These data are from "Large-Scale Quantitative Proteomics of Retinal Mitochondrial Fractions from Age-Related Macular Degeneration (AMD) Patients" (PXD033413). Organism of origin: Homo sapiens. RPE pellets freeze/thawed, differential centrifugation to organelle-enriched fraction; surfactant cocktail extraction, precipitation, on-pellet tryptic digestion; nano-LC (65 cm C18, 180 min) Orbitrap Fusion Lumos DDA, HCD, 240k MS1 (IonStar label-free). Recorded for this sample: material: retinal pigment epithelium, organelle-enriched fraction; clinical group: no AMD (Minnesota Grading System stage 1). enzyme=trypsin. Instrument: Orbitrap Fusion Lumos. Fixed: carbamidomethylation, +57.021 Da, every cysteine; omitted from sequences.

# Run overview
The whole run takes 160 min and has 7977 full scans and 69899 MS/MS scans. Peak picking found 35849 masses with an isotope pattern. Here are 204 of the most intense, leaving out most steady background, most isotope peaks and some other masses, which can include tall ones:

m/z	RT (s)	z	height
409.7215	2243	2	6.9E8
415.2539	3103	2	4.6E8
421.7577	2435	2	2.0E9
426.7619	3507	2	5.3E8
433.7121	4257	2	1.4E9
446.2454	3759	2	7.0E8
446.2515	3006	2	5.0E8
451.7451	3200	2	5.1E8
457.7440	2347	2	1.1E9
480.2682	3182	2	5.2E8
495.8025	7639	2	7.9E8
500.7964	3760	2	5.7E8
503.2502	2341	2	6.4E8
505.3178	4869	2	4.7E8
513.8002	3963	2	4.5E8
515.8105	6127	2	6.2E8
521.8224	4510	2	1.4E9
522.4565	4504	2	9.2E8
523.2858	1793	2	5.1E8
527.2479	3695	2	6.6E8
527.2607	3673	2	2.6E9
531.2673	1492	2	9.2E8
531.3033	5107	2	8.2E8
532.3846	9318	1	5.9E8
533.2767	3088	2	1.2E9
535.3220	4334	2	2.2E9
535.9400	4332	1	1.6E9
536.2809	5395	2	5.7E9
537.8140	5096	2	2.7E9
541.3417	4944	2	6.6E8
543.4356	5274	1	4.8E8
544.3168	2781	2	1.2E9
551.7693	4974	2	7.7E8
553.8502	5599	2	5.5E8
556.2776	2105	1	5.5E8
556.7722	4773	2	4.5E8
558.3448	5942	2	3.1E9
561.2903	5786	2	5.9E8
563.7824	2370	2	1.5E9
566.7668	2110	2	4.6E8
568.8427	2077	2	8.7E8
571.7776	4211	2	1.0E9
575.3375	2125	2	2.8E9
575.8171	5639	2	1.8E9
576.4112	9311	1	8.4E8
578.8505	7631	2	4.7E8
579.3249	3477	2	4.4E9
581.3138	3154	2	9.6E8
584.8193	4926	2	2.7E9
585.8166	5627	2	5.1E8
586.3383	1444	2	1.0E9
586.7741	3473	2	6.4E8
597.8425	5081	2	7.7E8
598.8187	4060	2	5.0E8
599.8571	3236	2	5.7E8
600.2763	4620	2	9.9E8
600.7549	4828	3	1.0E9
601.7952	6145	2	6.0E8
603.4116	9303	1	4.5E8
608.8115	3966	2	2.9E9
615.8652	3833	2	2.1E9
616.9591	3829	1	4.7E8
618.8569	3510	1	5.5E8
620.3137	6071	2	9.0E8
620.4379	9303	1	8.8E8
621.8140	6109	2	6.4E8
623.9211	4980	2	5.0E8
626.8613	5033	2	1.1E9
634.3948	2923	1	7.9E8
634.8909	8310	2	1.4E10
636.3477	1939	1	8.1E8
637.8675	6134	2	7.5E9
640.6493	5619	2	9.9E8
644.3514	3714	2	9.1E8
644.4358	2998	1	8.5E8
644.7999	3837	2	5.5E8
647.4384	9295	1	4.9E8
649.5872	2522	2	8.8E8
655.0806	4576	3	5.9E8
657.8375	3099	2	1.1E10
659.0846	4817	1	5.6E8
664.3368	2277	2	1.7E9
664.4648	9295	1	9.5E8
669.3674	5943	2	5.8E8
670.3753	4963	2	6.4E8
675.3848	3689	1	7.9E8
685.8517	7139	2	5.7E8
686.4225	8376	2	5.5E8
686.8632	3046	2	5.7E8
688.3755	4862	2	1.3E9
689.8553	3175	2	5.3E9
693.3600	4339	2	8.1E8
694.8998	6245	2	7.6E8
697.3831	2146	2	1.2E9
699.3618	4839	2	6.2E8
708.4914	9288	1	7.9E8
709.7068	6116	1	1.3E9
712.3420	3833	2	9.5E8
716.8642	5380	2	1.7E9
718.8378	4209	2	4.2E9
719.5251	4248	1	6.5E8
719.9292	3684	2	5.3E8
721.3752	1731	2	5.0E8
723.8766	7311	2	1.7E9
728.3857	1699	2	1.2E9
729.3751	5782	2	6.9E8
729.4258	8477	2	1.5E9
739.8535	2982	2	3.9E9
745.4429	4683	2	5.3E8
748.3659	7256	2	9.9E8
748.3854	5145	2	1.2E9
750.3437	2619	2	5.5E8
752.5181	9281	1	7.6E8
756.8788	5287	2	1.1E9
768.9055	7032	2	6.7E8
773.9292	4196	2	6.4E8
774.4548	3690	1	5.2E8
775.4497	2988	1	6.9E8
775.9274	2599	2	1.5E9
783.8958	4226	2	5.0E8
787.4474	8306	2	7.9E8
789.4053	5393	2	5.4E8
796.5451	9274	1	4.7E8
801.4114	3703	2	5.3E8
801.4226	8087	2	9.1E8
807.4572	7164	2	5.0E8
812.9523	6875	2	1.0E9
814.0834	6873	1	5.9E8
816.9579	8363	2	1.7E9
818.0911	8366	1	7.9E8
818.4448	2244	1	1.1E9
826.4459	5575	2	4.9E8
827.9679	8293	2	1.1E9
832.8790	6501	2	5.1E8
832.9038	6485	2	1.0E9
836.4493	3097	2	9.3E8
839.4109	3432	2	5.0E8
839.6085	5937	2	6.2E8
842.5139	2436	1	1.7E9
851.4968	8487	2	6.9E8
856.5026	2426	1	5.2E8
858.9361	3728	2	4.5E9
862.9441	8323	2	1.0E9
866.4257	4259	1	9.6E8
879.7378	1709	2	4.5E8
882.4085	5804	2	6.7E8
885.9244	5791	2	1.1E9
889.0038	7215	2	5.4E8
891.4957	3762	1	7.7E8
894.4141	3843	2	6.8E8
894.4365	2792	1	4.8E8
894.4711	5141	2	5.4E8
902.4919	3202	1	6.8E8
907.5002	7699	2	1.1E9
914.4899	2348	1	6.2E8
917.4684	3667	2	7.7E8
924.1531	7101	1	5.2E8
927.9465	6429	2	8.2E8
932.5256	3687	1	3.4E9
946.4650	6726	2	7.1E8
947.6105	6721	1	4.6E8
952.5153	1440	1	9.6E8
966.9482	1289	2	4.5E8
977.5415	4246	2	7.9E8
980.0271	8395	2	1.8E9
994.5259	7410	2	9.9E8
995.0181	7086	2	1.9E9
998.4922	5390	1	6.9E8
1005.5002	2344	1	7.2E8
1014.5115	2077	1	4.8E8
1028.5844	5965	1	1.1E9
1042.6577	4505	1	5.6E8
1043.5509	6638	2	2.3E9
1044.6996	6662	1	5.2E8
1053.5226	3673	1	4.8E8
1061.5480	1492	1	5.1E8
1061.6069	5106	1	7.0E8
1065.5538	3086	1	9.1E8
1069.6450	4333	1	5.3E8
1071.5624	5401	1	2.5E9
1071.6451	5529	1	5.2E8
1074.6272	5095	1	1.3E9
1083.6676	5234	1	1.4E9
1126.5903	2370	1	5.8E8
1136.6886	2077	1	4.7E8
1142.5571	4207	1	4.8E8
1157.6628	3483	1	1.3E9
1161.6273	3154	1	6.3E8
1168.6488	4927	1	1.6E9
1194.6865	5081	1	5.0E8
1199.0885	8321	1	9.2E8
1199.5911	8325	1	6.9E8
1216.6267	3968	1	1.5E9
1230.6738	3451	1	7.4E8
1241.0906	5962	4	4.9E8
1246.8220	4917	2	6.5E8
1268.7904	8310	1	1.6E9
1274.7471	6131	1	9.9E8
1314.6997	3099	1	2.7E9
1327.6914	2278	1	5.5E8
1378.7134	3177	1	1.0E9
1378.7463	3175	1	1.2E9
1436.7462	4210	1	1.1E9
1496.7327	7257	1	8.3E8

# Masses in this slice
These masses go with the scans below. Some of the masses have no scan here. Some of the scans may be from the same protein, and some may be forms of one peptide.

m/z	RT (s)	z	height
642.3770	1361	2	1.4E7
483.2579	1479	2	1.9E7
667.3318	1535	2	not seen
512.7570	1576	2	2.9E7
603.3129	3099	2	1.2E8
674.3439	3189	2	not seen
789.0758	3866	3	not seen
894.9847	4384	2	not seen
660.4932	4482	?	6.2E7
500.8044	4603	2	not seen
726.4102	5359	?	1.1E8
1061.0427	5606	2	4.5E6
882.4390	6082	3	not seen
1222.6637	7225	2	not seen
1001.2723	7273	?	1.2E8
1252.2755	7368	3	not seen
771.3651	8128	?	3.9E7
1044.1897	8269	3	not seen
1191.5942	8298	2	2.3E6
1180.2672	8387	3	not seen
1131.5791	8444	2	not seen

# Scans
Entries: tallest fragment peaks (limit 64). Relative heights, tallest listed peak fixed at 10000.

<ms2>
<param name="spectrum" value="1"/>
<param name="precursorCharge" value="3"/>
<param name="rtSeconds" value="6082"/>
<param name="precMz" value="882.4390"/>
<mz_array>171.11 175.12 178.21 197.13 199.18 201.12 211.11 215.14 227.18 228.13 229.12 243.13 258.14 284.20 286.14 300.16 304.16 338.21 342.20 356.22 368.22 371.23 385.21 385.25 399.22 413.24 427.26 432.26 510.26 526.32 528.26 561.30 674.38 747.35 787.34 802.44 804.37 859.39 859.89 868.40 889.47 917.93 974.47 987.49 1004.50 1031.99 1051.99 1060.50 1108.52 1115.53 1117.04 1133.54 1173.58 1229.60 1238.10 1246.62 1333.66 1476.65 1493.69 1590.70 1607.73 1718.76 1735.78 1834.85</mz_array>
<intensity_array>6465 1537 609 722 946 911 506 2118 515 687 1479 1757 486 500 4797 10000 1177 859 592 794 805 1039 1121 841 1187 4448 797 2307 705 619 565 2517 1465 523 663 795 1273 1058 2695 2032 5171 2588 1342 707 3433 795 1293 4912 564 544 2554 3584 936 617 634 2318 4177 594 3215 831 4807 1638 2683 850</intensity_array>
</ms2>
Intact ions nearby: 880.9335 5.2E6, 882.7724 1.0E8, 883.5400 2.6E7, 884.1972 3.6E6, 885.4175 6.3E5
First choice: AVELLGDIVQNCSLEDSQIEKER
Chance of being right: 0.99
Peak identities:
175.12: y1 +R
304.16: y2 +E
432.26: y3 +K
561.30: y4 +E
674.38: y5 +I
802.44: y6 +Q
889.47: y7 +S
1004.50: y8 +D
1133.54: y9 +E
1246.62: y10 +L
1333.66: y11 +S
1493.69: y12 +C
747.35: y12^2
1607.73: y13 +N
804.37: y13^2
1735.78: y14 +Q
868.40: y14^2
1834.85: y15 +V
917.93: y15^2
974.47: y16^2 +I
1031.99: y17^2 +D
1060.50: y18^2 +G
1117.04: y19^2 +L
1173.58: y20^2 +L
1238.10: y21^2 +E
171.11: b2 +AV
300.16: b3 +E
413.24: b4 +L
526.32: b5 +L
1115.53: y9-H2O
1229.60: y10-NH3
1476.65: y12-NH3
1590.70: y13-NH3
1718.76: y14-NH3
859.39: y14-H2O^2
859.89: y14-NH3^2
1051.99: y18-NH3^2
1108.52: y19-NH3^2
199.18: LL-CO internal
201.12: SL internal
211.11: VE-H2O internal
215.14: EL-CO internal
227.18: LL internal
228.13: VQ internal
229.12: VE internal
243.13: EL internal
258.14: EK internal
284.20: LLG internal
286.14: LGD internal
338.21: ELL-H2O internal
342.20: VEL internal
356.22: ELL internal
371.23: IEK internal
385.21: GDIV internal
399.22: LLGD internal

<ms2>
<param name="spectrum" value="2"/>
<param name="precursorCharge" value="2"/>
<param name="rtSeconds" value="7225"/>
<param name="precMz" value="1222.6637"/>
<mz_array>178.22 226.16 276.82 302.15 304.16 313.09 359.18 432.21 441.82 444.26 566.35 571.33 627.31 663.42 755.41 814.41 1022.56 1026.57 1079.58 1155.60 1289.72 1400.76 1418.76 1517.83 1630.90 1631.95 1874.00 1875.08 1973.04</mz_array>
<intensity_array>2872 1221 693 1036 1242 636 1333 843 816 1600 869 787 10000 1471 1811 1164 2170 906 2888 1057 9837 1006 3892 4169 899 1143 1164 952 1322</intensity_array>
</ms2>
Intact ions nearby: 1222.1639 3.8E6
First choice: ARAPLPSAYVPPLSLPPCPRER
Chance of being right: 0.60
Peak identities:
304.16: y2 +ER
814.41: y6
1418.76: y12
1517.83: y13 +V
1026.57: b10
1630.90: b16
1400.76: y12-H2O

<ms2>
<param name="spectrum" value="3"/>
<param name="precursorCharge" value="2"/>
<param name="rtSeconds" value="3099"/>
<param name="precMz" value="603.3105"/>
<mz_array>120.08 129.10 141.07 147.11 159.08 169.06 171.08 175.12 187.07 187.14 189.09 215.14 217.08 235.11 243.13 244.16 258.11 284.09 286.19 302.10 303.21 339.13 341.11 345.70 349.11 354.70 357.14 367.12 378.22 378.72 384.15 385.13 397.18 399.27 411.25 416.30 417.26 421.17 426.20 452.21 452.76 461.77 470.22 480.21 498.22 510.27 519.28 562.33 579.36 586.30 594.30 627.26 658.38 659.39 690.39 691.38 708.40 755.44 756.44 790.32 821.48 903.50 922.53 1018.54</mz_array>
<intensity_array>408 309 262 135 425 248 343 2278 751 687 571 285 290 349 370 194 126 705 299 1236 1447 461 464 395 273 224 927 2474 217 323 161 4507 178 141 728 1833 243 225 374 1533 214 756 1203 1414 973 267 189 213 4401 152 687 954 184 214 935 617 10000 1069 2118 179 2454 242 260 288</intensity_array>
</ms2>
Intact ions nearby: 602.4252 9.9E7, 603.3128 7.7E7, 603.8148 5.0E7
First choice: [Gln->pyro-Glu]-QGDTIEYLKR
Chance of being right: 0.99
Peak identities:
175.12: y1 +R
303.21: y2 +K
416.30: y3 +L
579.36: y4 +Y
708.40: y5 +E
354.70: y5^2
821.48: y6 +I
411.25: y6^2
922.53: y7 +T
461.77: y7^2
519.28: y8^2 +D
169.06: b2 +[Gln->pyro-Glu]-QG
284.09: b3 +D
385.13: b4 +T
498.22: b5 +I
627.26: b6 +E
790.32: b7 +Y
286.19: y2-NH3
399.27: y3-NH3
562.33: y4-NH3
690.39: y5-H2O
345.70: y5-H2O^2
452.76: y7-H2O^2
367.12: b4-H2O
480.21: b5-H2O
141.07: a2
357.14: a4
470.22: a5
594.30: p-H2O^2
187.14: TI-CO internal
189.09: DT-CO internal
215.14: TI internal
217.08: DT internal
243.13: IE internal

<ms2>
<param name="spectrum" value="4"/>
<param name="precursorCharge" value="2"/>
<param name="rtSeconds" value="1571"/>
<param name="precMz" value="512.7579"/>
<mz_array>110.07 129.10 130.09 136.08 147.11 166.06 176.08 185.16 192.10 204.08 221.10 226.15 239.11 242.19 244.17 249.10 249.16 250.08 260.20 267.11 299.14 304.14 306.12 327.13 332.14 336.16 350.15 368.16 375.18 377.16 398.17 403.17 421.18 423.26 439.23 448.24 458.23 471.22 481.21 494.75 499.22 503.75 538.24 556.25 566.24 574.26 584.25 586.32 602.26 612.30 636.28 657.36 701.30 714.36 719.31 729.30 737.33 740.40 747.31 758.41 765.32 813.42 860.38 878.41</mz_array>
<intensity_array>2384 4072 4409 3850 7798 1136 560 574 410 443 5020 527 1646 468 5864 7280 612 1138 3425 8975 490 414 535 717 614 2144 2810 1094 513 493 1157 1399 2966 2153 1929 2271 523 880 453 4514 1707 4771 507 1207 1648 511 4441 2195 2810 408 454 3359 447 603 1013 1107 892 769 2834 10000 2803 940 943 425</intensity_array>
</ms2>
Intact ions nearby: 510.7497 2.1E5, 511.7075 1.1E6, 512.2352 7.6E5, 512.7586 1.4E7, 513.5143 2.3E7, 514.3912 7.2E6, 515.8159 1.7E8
First choice: EHTAYYIK
Chance of being right: 0.99
Peak identities:
147.11: y1 +K
260.20: y2 +I
423.26: y3 +Y
586.32: y4 +Y
657.36: y5 +A
758.41: y6 +T
448.24: y7^2 +H
267.11: b2 +EH
368.16: b3 +T
602.26: b5 +AY
765.32: b6 +Y
878.41: b7 +I
129.10: y1-H2O
130.09: y1-NH3
242.19: y2-H2O
740.40: y6-H2O
439.23: y7-H2O^2
249.10: b2-H2O
350.15: b3-H2O
421.18: b4-H2O
584.25: b5-H2O
747.31: b6-H2O
239.11: a2
574.26: a5
737.33: a6
503.75: p-H2O^2
299.14: YY-CO internal
327.13: YY internal
336.16: TAY internal
398.17: AYY internal
499.22: TAYY internal
110.07: imm(H)
136.08: imm(Y)

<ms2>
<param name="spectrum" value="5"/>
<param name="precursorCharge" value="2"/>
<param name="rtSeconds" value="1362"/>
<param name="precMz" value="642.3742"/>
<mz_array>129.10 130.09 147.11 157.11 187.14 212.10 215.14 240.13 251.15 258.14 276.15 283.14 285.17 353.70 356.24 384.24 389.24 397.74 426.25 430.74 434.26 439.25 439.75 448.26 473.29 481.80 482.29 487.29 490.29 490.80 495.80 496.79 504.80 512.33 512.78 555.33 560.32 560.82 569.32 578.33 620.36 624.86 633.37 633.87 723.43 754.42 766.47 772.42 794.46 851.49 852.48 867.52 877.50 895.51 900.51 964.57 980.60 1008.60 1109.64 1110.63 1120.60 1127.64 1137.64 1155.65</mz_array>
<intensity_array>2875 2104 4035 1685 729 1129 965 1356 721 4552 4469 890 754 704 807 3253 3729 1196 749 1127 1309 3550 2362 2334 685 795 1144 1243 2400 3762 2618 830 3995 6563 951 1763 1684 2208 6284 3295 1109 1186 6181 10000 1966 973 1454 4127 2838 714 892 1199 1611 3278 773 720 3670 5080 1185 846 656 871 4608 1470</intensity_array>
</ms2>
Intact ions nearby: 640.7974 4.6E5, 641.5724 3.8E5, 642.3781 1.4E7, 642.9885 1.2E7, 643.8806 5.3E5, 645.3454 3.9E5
First choice: RQVKPNATLEK
Chance of being right: 0.99
Peak identities:
147.11: y1 +K
276.15: y2 +E
389.24: y3 +L
490.29: y4 +T
772.42: y7 +PNA
900.51: y8 +K
1127.64: y10 +QV
285.17: b2 +RQ
384.24: b3 +V
512.33: b4 +K
723.43: b6 +PN
794.46: b7 +A
397.74: b7^2
895.51: b8 +T
448.26: b8^2
1008.60: b9 +L
504.80: b9^2
1137.64: b10 +E
569.32: b10^2
129.10: y1-H2O
130.09: y1-NH3
258.14: y2-H2O
353.70: b6-NH3^2
877.50: b8-H2O
439.25: b8-H2O^2
439.75: b8-NH3^2
495.80: b9-H2O^2
560.32: b10-H2O^2
356.24: a3
766.47: a7
867.52: a8
980.60: a9
1109.64: a10
633.37: p-H2O^2
633.87: p-NH3^2
187.14: TL-CO internal
212.10: PN internal
215.14: TL internal
283.14: PNA internal
560.82: b10-H2O^2+i

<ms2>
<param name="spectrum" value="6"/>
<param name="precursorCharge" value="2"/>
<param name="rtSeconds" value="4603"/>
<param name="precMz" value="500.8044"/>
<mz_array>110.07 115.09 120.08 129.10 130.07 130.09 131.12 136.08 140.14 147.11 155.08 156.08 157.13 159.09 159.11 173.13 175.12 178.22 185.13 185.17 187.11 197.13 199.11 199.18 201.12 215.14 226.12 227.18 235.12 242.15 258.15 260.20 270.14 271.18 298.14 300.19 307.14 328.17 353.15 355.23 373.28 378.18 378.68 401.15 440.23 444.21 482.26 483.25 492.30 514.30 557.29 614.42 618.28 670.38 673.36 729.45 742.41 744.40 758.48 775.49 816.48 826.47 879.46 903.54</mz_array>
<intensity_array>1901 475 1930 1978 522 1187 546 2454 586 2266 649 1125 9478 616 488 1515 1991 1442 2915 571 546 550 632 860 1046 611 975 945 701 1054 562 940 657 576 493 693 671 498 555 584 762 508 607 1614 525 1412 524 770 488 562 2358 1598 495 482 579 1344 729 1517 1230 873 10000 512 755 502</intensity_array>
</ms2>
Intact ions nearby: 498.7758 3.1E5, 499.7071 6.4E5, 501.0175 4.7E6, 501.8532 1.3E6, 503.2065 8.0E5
First choice: ALSDLQLIK
Chance of being right: 0.99
Peak identities:
147.11: y1 +K
260.20: y2 +I
373.28: y3 +L
614.42: y5 +LQ
729.45: y6 +D
816.48: y7 +S
185.13: b2 +AL
129.10: y1-H2O
130.09: y1-NH3
482.26: b5-H2O
157.13: a2
355.23: LQL internal
444.21: SDLQ internal

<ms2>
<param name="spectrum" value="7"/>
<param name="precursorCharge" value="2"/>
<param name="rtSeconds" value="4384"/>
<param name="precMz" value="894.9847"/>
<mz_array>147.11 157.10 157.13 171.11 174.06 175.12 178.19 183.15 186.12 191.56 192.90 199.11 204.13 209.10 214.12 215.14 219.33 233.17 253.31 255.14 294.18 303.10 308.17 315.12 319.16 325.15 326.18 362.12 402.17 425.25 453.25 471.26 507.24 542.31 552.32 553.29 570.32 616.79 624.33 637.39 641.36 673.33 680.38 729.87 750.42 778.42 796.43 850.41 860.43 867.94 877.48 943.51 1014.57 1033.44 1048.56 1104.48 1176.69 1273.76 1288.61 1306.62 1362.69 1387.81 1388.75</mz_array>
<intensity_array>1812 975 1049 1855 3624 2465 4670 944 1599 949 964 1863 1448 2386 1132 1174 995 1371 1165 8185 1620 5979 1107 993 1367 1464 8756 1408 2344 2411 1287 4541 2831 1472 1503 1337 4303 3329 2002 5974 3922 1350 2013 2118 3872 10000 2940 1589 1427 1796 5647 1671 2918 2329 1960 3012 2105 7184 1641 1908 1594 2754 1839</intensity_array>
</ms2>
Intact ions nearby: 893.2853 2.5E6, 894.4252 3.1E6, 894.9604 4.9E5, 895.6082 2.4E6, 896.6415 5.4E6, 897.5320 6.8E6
First choice: [Acetyl]-MEVNPPKQEHLLALK
Chance of being right: 0.99
Peak identities:
147.11: y1 +K
1273.76: y11
637.39: y11^2
1387.81: y12 +N
174.06: b1 +[Acetyl]-M
303.10: b2 +E
402.17: b3 +V
616.79: b10^2
673.33: b11^2 +L
729.87: b12^2 +L

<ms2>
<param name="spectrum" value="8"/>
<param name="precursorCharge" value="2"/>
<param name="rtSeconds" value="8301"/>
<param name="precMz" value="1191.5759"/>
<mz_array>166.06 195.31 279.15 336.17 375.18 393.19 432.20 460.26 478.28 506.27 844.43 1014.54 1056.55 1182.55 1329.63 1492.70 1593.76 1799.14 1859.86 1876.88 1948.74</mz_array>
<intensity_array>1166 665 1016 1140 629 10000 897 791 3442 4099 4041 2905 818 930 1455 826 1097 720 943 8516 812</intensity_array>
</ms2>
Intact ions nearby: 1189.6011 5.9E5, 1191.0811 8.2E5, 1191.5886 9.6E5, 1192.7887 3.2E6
First choice: [Formyl]-HLGGIPWTYAEDAVPTLTPCR
Chance of being right: 0.90
Peak identities:
432.20: y3 +PCR
844.43: y7
1014.54: y9 +AV
1329.63: y12 +AED
1492.70: y13 +Y
1593.76: y14 +T
1876.88: y16 +PW
166.06: b1 +[Formyl]-H
279.15: b2 +L
336.17: b3 +G
393.19: b4 +G
506.27: b5 +I
1859.86: y16-NH3
375.18: b4-H2O
478.28: a5

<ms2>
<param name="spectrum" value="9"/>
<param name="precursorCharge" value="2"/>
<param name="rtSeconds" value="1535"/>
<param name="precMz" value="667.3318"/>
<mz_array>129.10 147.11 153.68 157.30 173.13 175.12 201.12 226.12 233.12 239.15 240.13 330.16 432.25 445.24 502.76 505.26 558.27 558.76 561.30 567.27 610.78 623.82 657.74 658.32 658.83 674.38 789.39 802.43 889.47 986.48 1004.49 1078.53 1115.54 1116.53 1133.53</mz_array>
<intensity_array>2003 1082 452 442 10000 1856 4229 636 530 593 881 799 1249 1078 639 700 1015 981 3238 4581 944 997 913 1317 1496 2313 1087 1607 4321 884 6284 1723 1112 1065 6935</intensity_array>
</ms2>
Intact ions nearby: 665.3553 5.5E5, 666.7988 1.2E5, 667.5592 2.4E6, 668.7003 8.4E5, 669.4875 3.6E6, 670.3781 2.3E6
Relative to scan 1, this peptide measures about 1311.65 Da lighter. Recurring here: that scan's y1, y3, y4, y5, y6, y7, y8 and y9.
First choice: SLEDSQIEKER
Chance of being right: 0.99
Peak identities:
175.12: y1 +R
432.25: y3 +KE
561.30: y4 +E
674.38: y5 +I
802.43: y6 +Q
889.47: y7 +S
1004.49: y8 +D
1133.53: y9 +E
567.27: y9^2
623.82: y10^2 +L
201.12: b2 +SL
330.16: b3 +E
986.48: y8-H2O
1115.54: y9-H2O
558.27: y9-H2O^2
558.76: y9-NH3^2
173.13: a2
658.32: p-H2O^2

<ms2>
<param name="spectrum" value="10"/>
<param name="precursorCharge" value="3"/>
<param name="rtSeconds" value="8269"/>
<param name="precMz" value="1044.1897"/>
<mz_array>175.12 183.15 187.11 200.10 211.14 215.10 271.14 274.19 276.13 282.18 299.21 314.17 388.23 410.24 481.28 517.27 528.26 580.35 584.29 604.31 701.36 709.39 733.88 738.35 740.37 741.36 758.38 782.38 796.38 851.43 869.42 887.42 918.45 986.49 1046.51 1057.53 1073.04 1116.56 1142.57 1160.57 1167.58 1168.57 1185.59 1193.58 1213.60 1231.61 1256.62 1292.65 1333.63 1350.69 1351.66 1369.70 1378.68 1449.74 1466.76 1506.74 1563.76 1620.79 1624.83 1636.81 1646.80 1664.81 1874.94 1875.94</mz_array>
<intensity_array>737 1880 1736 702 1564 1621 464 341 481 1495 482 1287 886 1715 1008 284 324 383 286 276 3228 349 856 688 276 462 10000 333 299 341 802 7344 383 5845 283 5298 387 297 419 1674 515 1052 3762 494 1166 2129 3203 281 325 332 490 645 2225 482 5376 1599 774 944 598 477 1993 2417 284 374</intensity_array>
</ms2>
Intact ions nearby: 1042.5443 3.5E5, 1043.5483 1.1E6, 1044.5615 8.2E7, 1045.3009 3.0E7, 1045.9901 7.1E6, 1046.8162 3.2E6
First choice: DVVFNYLHATAFQGTPLAQAVEGPSENVR
Chance of being right: 0.99
Peak identities:
175.12: y1 +R
274.19: y2 +V
388.23: y3 +N
517.27: y4 +E
604.31: y5 +S
701.36: y6 +P
758.38: y7 +G
887.42: y8 +E
986.49: y9 +V
1057.53: y10 +A
1185.59: y11 +Q
1256.62: y12 +A
1369.70: y13 +L
1466.76: y14 +P
733.88: y14^2
1624.83: y16 +GT
215.10: b2 +DV
314.17: b3 +V
738.35: b6 +FNY
851.43: b7 +L
1160.57: b10 +HAT
1231.61: b11 +A
1378.68: b12 +F
1506.74: b13 +Q
1563.76: b14 +G
782.38: b14^2
1664.81: b15 +T
1874.94: b17 +PL
1073.04: b20^2 +AQA
740.37: y7-H2O
741.36: y7-NH3
869.42: y8-H2O
1167.58: y11-H2O
1168.57: y11-NH3
584.29: y11-H2O^2
1449.74: y14-NH3
1142.57: b10-H2O
1213.60: b11-H2O
1646.80: b15-H2O
187.11: a2
1350.69: a12
1636.81: a15
183.15: PL-CO internal
200.10: AQ internal
211.14: PL internal
271.14: AQA internal
276.13: FQ internal
282.18: PLA internal
410.24: PLAQ internal
481.28: PLAQA internal
528.26: NYLH internal
580.35: PLAQAV internal
1875.94: b17+i

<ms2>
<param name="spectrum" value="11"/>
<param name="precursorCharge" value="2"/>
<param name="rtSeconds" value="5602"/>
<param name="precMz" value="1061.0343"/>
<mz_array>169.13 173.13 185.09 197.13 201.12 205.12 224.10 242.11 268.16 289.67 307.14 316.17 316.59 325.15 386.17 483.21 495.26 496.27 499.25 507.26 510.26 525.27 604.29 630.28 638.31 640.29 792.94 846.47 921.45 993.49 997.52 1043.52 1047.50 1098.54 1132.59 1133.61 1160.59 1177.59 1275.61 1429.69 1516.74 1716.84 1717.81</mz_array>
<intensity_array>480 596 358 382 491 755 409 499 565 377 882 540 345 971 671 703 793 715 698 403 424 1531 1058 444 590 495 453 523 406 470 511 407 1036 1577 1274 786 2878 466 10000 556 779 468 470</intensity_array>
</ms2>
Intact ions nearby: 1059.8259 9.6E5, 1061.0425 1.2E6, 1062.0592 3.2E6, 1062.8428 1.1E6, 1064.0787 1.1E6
First choice: YCVRPNSGIIDPGSTVTVSV
Chance of being right: 0.90
Peak identities:
205.12: y2 +SV
1047.50: b9
1160.59: b10 +I
1275.61: b11 +D
638.31: b11^2
1429.69: b13 +PG
1516.74: b14 +S
1716.84: b16 +TV
993.49: b19-H2O^2
1132.59: a10
173.13: TV-CO internal
201.12: TV internal
224.10: PGS-H2O internal
242.11: PGS internal

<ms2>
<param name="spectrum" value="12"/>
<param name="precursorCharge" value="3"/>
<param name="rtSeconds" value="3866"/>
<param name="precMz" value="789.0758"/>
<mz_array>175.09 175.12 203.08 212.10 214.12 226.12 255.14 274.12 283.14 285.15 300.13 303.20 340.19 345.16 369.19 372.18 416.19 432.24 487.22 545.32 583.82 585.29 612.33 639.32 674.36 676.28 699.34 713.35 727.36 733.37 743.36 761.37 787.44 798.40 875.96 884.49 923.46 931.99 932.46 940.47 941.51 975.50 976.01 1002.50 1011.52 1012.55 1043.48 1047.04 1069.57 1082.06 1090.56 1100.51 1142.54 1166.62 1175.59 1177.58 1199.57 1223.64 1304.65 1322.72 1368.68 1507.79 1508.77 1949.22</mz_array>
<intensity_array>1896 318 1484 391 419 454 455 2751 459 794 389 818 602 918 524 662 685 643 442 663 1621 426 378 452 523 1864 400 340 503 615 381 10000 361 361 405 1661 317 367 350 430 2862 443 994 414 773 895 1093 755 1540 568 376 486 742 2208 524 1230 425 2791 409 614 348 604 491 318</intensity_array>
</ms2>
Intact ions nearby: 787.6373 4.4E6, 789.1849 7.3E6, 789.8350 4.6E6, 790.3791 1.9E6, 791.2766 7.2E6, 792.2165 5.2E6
First choice: AMAAAAQDKGQVGPGAGPLELEGVK
Chance of being right: 0.99
Peak identities:
303.20: y3 +GVK
432.24: y4 +E
545.32: y5 +L
674.36: y6 +E
787.44: y7 +L
884.49: y8 +P
941.51: y9 +G
1012.55: y10 +A
1069.57: y11 +G
1166.62: y12 +P
583.82: y12^2
1223.64: y13 +G
612.33: y13^2
1322.72: y14 +V
1507.79: y16 +GQ
875.96: y18^2 +DK
975.50: y20^2 +AQ
1082.06: y23^2 +AAA
203.08: b2 +AM
274.12: b3 +A
345.16: b4 +A
416.19: b5 +A
487.22: b6 +A
1043.48: b11
1142.54: b12 +V
1199.57: b13 +G
1002.50: y21-NH3^2
175.09: a2
212.10: GPG internal
214.12: AAA internal
226.12: PGA internal
283.14: GPGA internal
285.15: GQV internal
372.18: QDK internal
976.01: y20^2+i

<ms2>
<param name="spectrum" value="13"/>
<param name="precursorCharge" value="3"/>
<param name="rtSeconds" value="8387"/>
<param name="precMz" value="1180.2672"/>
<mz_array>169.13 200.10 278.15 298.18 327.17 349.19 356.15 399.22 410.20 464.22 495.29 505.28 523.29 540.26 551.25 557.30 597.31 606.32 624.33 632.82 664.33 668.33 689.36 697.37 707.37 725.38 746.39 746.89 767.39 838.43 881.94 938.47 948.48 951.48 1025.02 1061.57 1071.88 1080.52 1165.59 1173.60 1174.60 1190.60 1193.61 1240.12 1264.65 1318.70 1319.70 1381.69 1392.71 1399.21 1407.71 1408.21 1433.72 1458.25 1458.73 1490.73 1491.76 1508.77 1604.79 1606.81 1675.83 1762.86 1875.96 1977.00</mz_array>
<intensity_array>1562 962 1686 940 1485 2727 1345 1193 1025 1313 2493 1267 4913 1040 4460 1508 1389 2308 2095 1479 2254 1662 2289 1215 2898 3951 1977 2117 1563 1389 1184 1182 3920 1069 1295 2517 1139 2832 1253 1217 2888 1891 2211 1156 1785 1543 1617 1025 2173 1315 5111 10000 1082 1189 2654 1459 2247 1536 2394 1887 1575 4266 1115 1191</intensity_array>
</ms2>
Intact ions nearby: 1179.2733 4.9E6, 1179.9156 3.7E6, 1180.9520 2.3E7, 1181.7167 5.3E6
First choice: [Gln->pyro-Glu]-QSKPVTTPEEIAQVATISANGDKEIGNIISDAMK
Chance of being right: 0.99
Peak identities:
278.15: y2 +MK
349.19: y3 +A
464.22: y4 +D
551.25: y5 +S
664.33: y6 +I
948.48: y9 +GNI
1061.57: y10 +I
1190.60: y11 +E
1318.70: y12 +K
1433.72: y13 +D
1490.73: y14 +G
1604.79: y15 +N
1675.83: y16 +A
838.43: y16^2
1762.86: y17 +S
881.94: y17^2
1875.96: y18 +I
938.47: y18^2
1977.00: y19 +T
1173.60: y23^2
1407.71: y27^2
1458.25: y28^2 +T
1508.77: y29^2 +T
1606.81: y31^2 +PV
327.17: b3 +[Gln->pyro-Glu]-QSK
523.29: b5 +PV
624.33: b6 +T
725.38: b7 +T
951.48: b9 +PE
1080.52: b10 +E
1193.61: b11 +I
597.31: b11^2
1264.65: b12 +A
632.82: b12^2
1392.71: b13 +Q
1491.76: b14 +V
746.39: b14^2
1025.02: b20^2
1381.69: b27^2
1399.21: y27-NH3^2
505.28: b5-H2O
606.32: b6-H2O
707.37: b7-H2O
495.29: a5
1174.60: p-NH3^3
200.10: AQ internal
298.18: PVT internal
356.15: PEE internal
399.22: PVTT internal
668.33: PEEIAQ internal
746.89: b14^2+i
1319.70: y12+i
1408.21: y27^2+i

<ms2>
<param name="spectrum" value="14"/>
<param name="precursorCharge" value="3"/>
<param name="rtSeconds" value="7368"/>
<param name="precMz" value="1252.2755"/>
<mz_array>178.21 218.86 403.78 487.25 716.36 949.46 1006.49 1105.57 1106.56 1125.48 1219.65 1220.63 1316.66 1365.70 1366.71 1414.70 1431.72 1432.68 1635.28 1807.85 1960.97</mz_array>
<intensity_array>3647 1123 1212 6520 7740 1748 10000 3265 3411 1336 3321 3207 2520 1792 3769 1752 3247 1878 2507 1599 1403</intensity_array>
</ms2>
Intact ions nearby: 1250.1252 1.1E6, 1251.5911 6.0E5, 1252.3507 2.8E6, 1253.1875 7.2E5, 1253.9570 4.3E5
First choice: RYCVRPNSGIIDPGSTVTVSVMLQPFDYDPNEK
Chance of being right: 0.60
Peak identities:
487.25: y4
1316.66: b11
1431.72: b12 +D
716.36: b12^2
1414.70: b12-NH3

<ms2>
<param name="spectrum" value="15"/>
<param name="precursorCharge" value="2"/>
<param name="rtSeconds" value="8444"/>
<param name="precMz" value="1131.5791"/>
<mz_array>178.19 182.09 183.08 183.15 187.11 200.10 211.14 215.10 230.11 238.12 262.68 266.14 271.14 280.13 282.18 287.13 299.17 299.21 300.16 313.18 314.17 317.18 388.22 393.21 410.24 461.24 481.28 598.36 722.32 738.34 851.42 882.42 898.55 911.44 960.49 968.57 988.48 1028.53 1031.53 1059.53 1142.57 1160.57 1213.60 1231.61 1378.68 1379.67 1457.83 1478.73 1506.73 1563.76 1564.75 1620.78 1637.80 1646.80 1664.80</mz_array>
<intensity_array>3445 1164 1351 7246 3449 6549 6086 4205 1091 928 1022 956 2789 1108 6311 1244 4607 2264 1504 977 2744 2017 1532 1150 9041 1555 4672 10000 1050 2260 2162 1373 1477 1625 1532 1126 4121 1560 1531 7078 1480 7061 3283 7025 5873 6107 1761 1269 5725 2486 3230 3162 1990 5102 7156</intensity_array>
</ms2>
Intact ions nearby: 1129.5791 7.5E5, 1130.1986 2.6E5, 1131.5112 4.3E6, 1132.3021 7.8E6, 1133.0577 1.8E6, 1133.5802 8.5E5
Compared with scan 10, the neutral mass is about 868.40 Da lighter. Shared peaks include that scan's b6, b7, b10, b11, b12, b13, b14 and b15. Moved by the same mass: that scan's y11 to 317.18 (y3 here), y12 to 388.22 (y4 here), y14 to 598.36 (y6 here).
First choice: DVVFNYLHATAFQGTPLAQAV
Chance of being right: 0.99
Peak identities:
317.18: y3 +QAV
388.22: y4 +A
598.36: y6 +PL
1031.53: y10
215.10: b2 +DV
314.17: b3 +V
461.24: b4 +F
738.34: b6 +NY
851.42: b7 +L
988.48: b8 +H
1059.53: b9 +A
1160.57: b10 +T
1231.61: b11 +A
1378.68: b12 +F
1506.73: b13 +Q
1563.76: b14 +G
1664.80: b15 +T
299.17: y3-H2O
300.16: y3-NH3
1142.57: b10-H2O
1213.60: b11-H2O
1646.80: b15-H2O
1028.53: b19-H2O^2
187.11: a2
960.49: a8
1478.73: a13
183.15: PL-CO internal
200.10: AQ internal
211.14: PL internal
271.14: AQA internal
282.18: PLA internal
287.13: QGT internal
410.24: PLAQ internal
481.28: PLAQA internal
1379.67: b12+i

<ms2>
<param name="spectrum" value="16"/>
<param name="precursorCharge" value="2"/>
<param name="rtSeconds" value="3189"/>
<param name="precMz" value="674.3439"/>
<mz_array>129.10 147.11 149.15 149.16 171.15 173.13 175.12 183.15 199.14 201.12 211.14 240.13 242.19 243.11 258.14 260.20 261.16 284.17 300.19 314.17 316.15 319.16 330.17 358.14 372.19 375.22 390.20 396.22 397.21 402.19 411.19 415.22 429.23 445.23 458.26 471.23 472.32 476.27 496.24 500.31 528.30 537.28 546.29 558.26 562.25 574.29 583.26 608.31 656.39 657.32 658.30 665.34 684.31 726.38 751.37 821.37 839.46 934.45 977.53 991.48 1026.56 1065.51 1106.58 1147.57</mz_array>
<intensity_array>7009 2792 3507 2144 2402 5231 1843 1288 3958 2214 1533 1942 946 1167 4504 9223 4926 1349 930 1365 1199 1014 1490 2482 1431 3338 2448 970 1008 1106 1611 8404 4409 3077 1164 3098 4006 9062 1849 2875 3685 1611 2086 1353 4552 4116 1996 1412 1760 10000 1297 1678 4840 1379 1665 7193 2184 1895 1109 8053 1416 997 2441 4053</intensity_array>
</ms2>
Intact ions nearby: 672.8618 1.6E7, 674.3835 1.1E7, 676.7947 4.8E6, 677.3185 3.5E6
First choice: SLGVGLHTFCTR
Chance of being right: 0.99
Peak identities:
175.12: y1 +R
583.26: y4 +FCT
684.31: y5 +T
821.37: y6 +H
411.19: y6^2
934.45: y7 +L
991.48: y8 +G
496.24: y8^2
1147.57: y10 +GV
574.29: y10^2
201.12: b2 +SL
258.14: b3 +G
402.19: y6-H2O^2
240.13: b3-H2O
396.22: b5-H2O
173.13: a2
665.34: p-H2O^2

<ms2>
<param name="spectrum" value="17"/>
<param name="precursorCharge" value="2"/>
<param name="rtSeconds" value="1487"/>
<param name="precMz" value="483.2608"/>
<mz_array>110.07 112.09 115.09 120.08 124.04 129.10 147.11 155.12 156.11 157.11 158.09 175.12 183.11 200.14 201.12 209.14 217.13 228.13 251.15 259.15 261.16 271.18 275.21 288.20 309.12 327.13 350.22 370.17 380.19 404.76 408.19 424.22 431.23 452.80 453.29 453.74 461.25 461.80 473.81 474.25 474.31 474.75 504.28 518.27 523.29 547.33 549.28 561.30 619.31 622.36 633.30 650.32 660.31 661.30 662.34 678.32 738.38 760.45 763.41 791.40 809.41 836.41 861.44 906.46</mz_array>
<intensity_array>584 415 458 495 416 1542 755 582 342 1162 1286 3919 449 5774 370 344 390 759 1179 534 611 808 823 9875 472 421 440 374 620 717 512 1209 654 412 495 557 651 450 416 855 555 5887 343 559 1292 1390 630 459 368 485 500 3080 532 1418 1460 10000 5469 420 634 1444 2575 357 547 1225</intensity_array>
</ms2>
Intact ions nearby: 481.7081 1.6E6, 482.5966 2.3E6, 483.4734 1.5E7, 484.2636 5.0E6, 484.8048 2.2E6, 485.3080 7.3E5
First choice: RFTGSEIR
Chance of being right: 0.99
Peak identities:
175.12: y1 +R
288.20: y2 +I
504.28: y4 +SE
561.30: y5 +G
662.34: y6 +T
809.41: y7 +F
549.28: b5
678.32: b6 +E
791.40: b7 +I
157.11: y1-H2O
158.09: y1-NH3
271.18: y2-NH3
660.31: b6-H2O
661.30: b6-NH3
650.32: a6
763.41: a7
474.25: p-H2O^2
474.75: p-NH3^2
112.09: imm(R-NH3)
120.08: imm(F)

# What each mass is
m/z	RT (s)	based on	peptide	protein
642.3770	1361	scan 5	RQVKPNATLEK	CERS4
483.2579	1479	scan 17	RFTGSEIR	UQCRC1
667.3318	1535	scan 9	SLEDSQIEKER	UQCRC1
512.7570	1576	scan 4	EHTAYYIK	UQCRC1
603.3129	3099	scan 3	[Gln->pyro-Glu]-QGDTIEYLKR	TMEM192
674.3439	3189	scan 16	SLGVGLHTFCTR	SLCO1A2
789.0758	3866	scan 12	AMAAAAQDKGQVGPGAGPLELEGVK	VASN
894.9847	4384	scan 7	[Acetyl]-MEVNPPKQEHLLALK	TRAPPC13
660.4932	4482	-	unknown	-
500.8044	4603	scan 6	ALSDLQLIK	CNNM3
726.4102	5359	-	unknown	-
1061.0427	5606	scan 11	YCVRPNSGIIDPGSTVTVSV	VAPA
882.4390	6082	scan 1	AVELLGDIVQNCSLEDSQIEKER	UQCRC1
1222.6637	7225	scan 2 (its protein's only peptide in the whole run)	ARAPLPSAYVPPLSLPPCPRER (uncertain)	HMGN2P46, if the peptide is right (rests on one peptide)
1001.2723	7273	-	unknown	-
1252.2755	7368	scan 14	RYCVRPNSGIIDPGSTVTVSVMLQPFDYDPNEK (uncertain)	VAPA, if the peptide is right
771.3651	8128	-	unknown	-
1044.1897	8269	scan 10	DVVFNYLHATAFQGTPLAQAVEGPSENVR	UQCRC1
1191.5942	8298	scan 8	[Formyl]-HLGGIPWTYAEDAVPTLTPCR	UQCRC1
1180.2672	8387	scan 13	[Gln->pyro-Glu]-QSKPVTTPEEIAQVATISANGDKEIGNIISDAMK	HSPD1
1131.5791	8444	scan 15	DVVFNYLHATAFQGTPLAQAV	UQCRC1

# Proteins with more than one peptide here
- Scans 1, 4, 8, 9, 10, 15 and 17: 7 peptides of Cytochrome b-c1 complex subunit 1, mitochondrial (UQCRC1, P31930). These scans cover residues 127-134, 143-165, 181-209 and 249-276 of its 480 residues.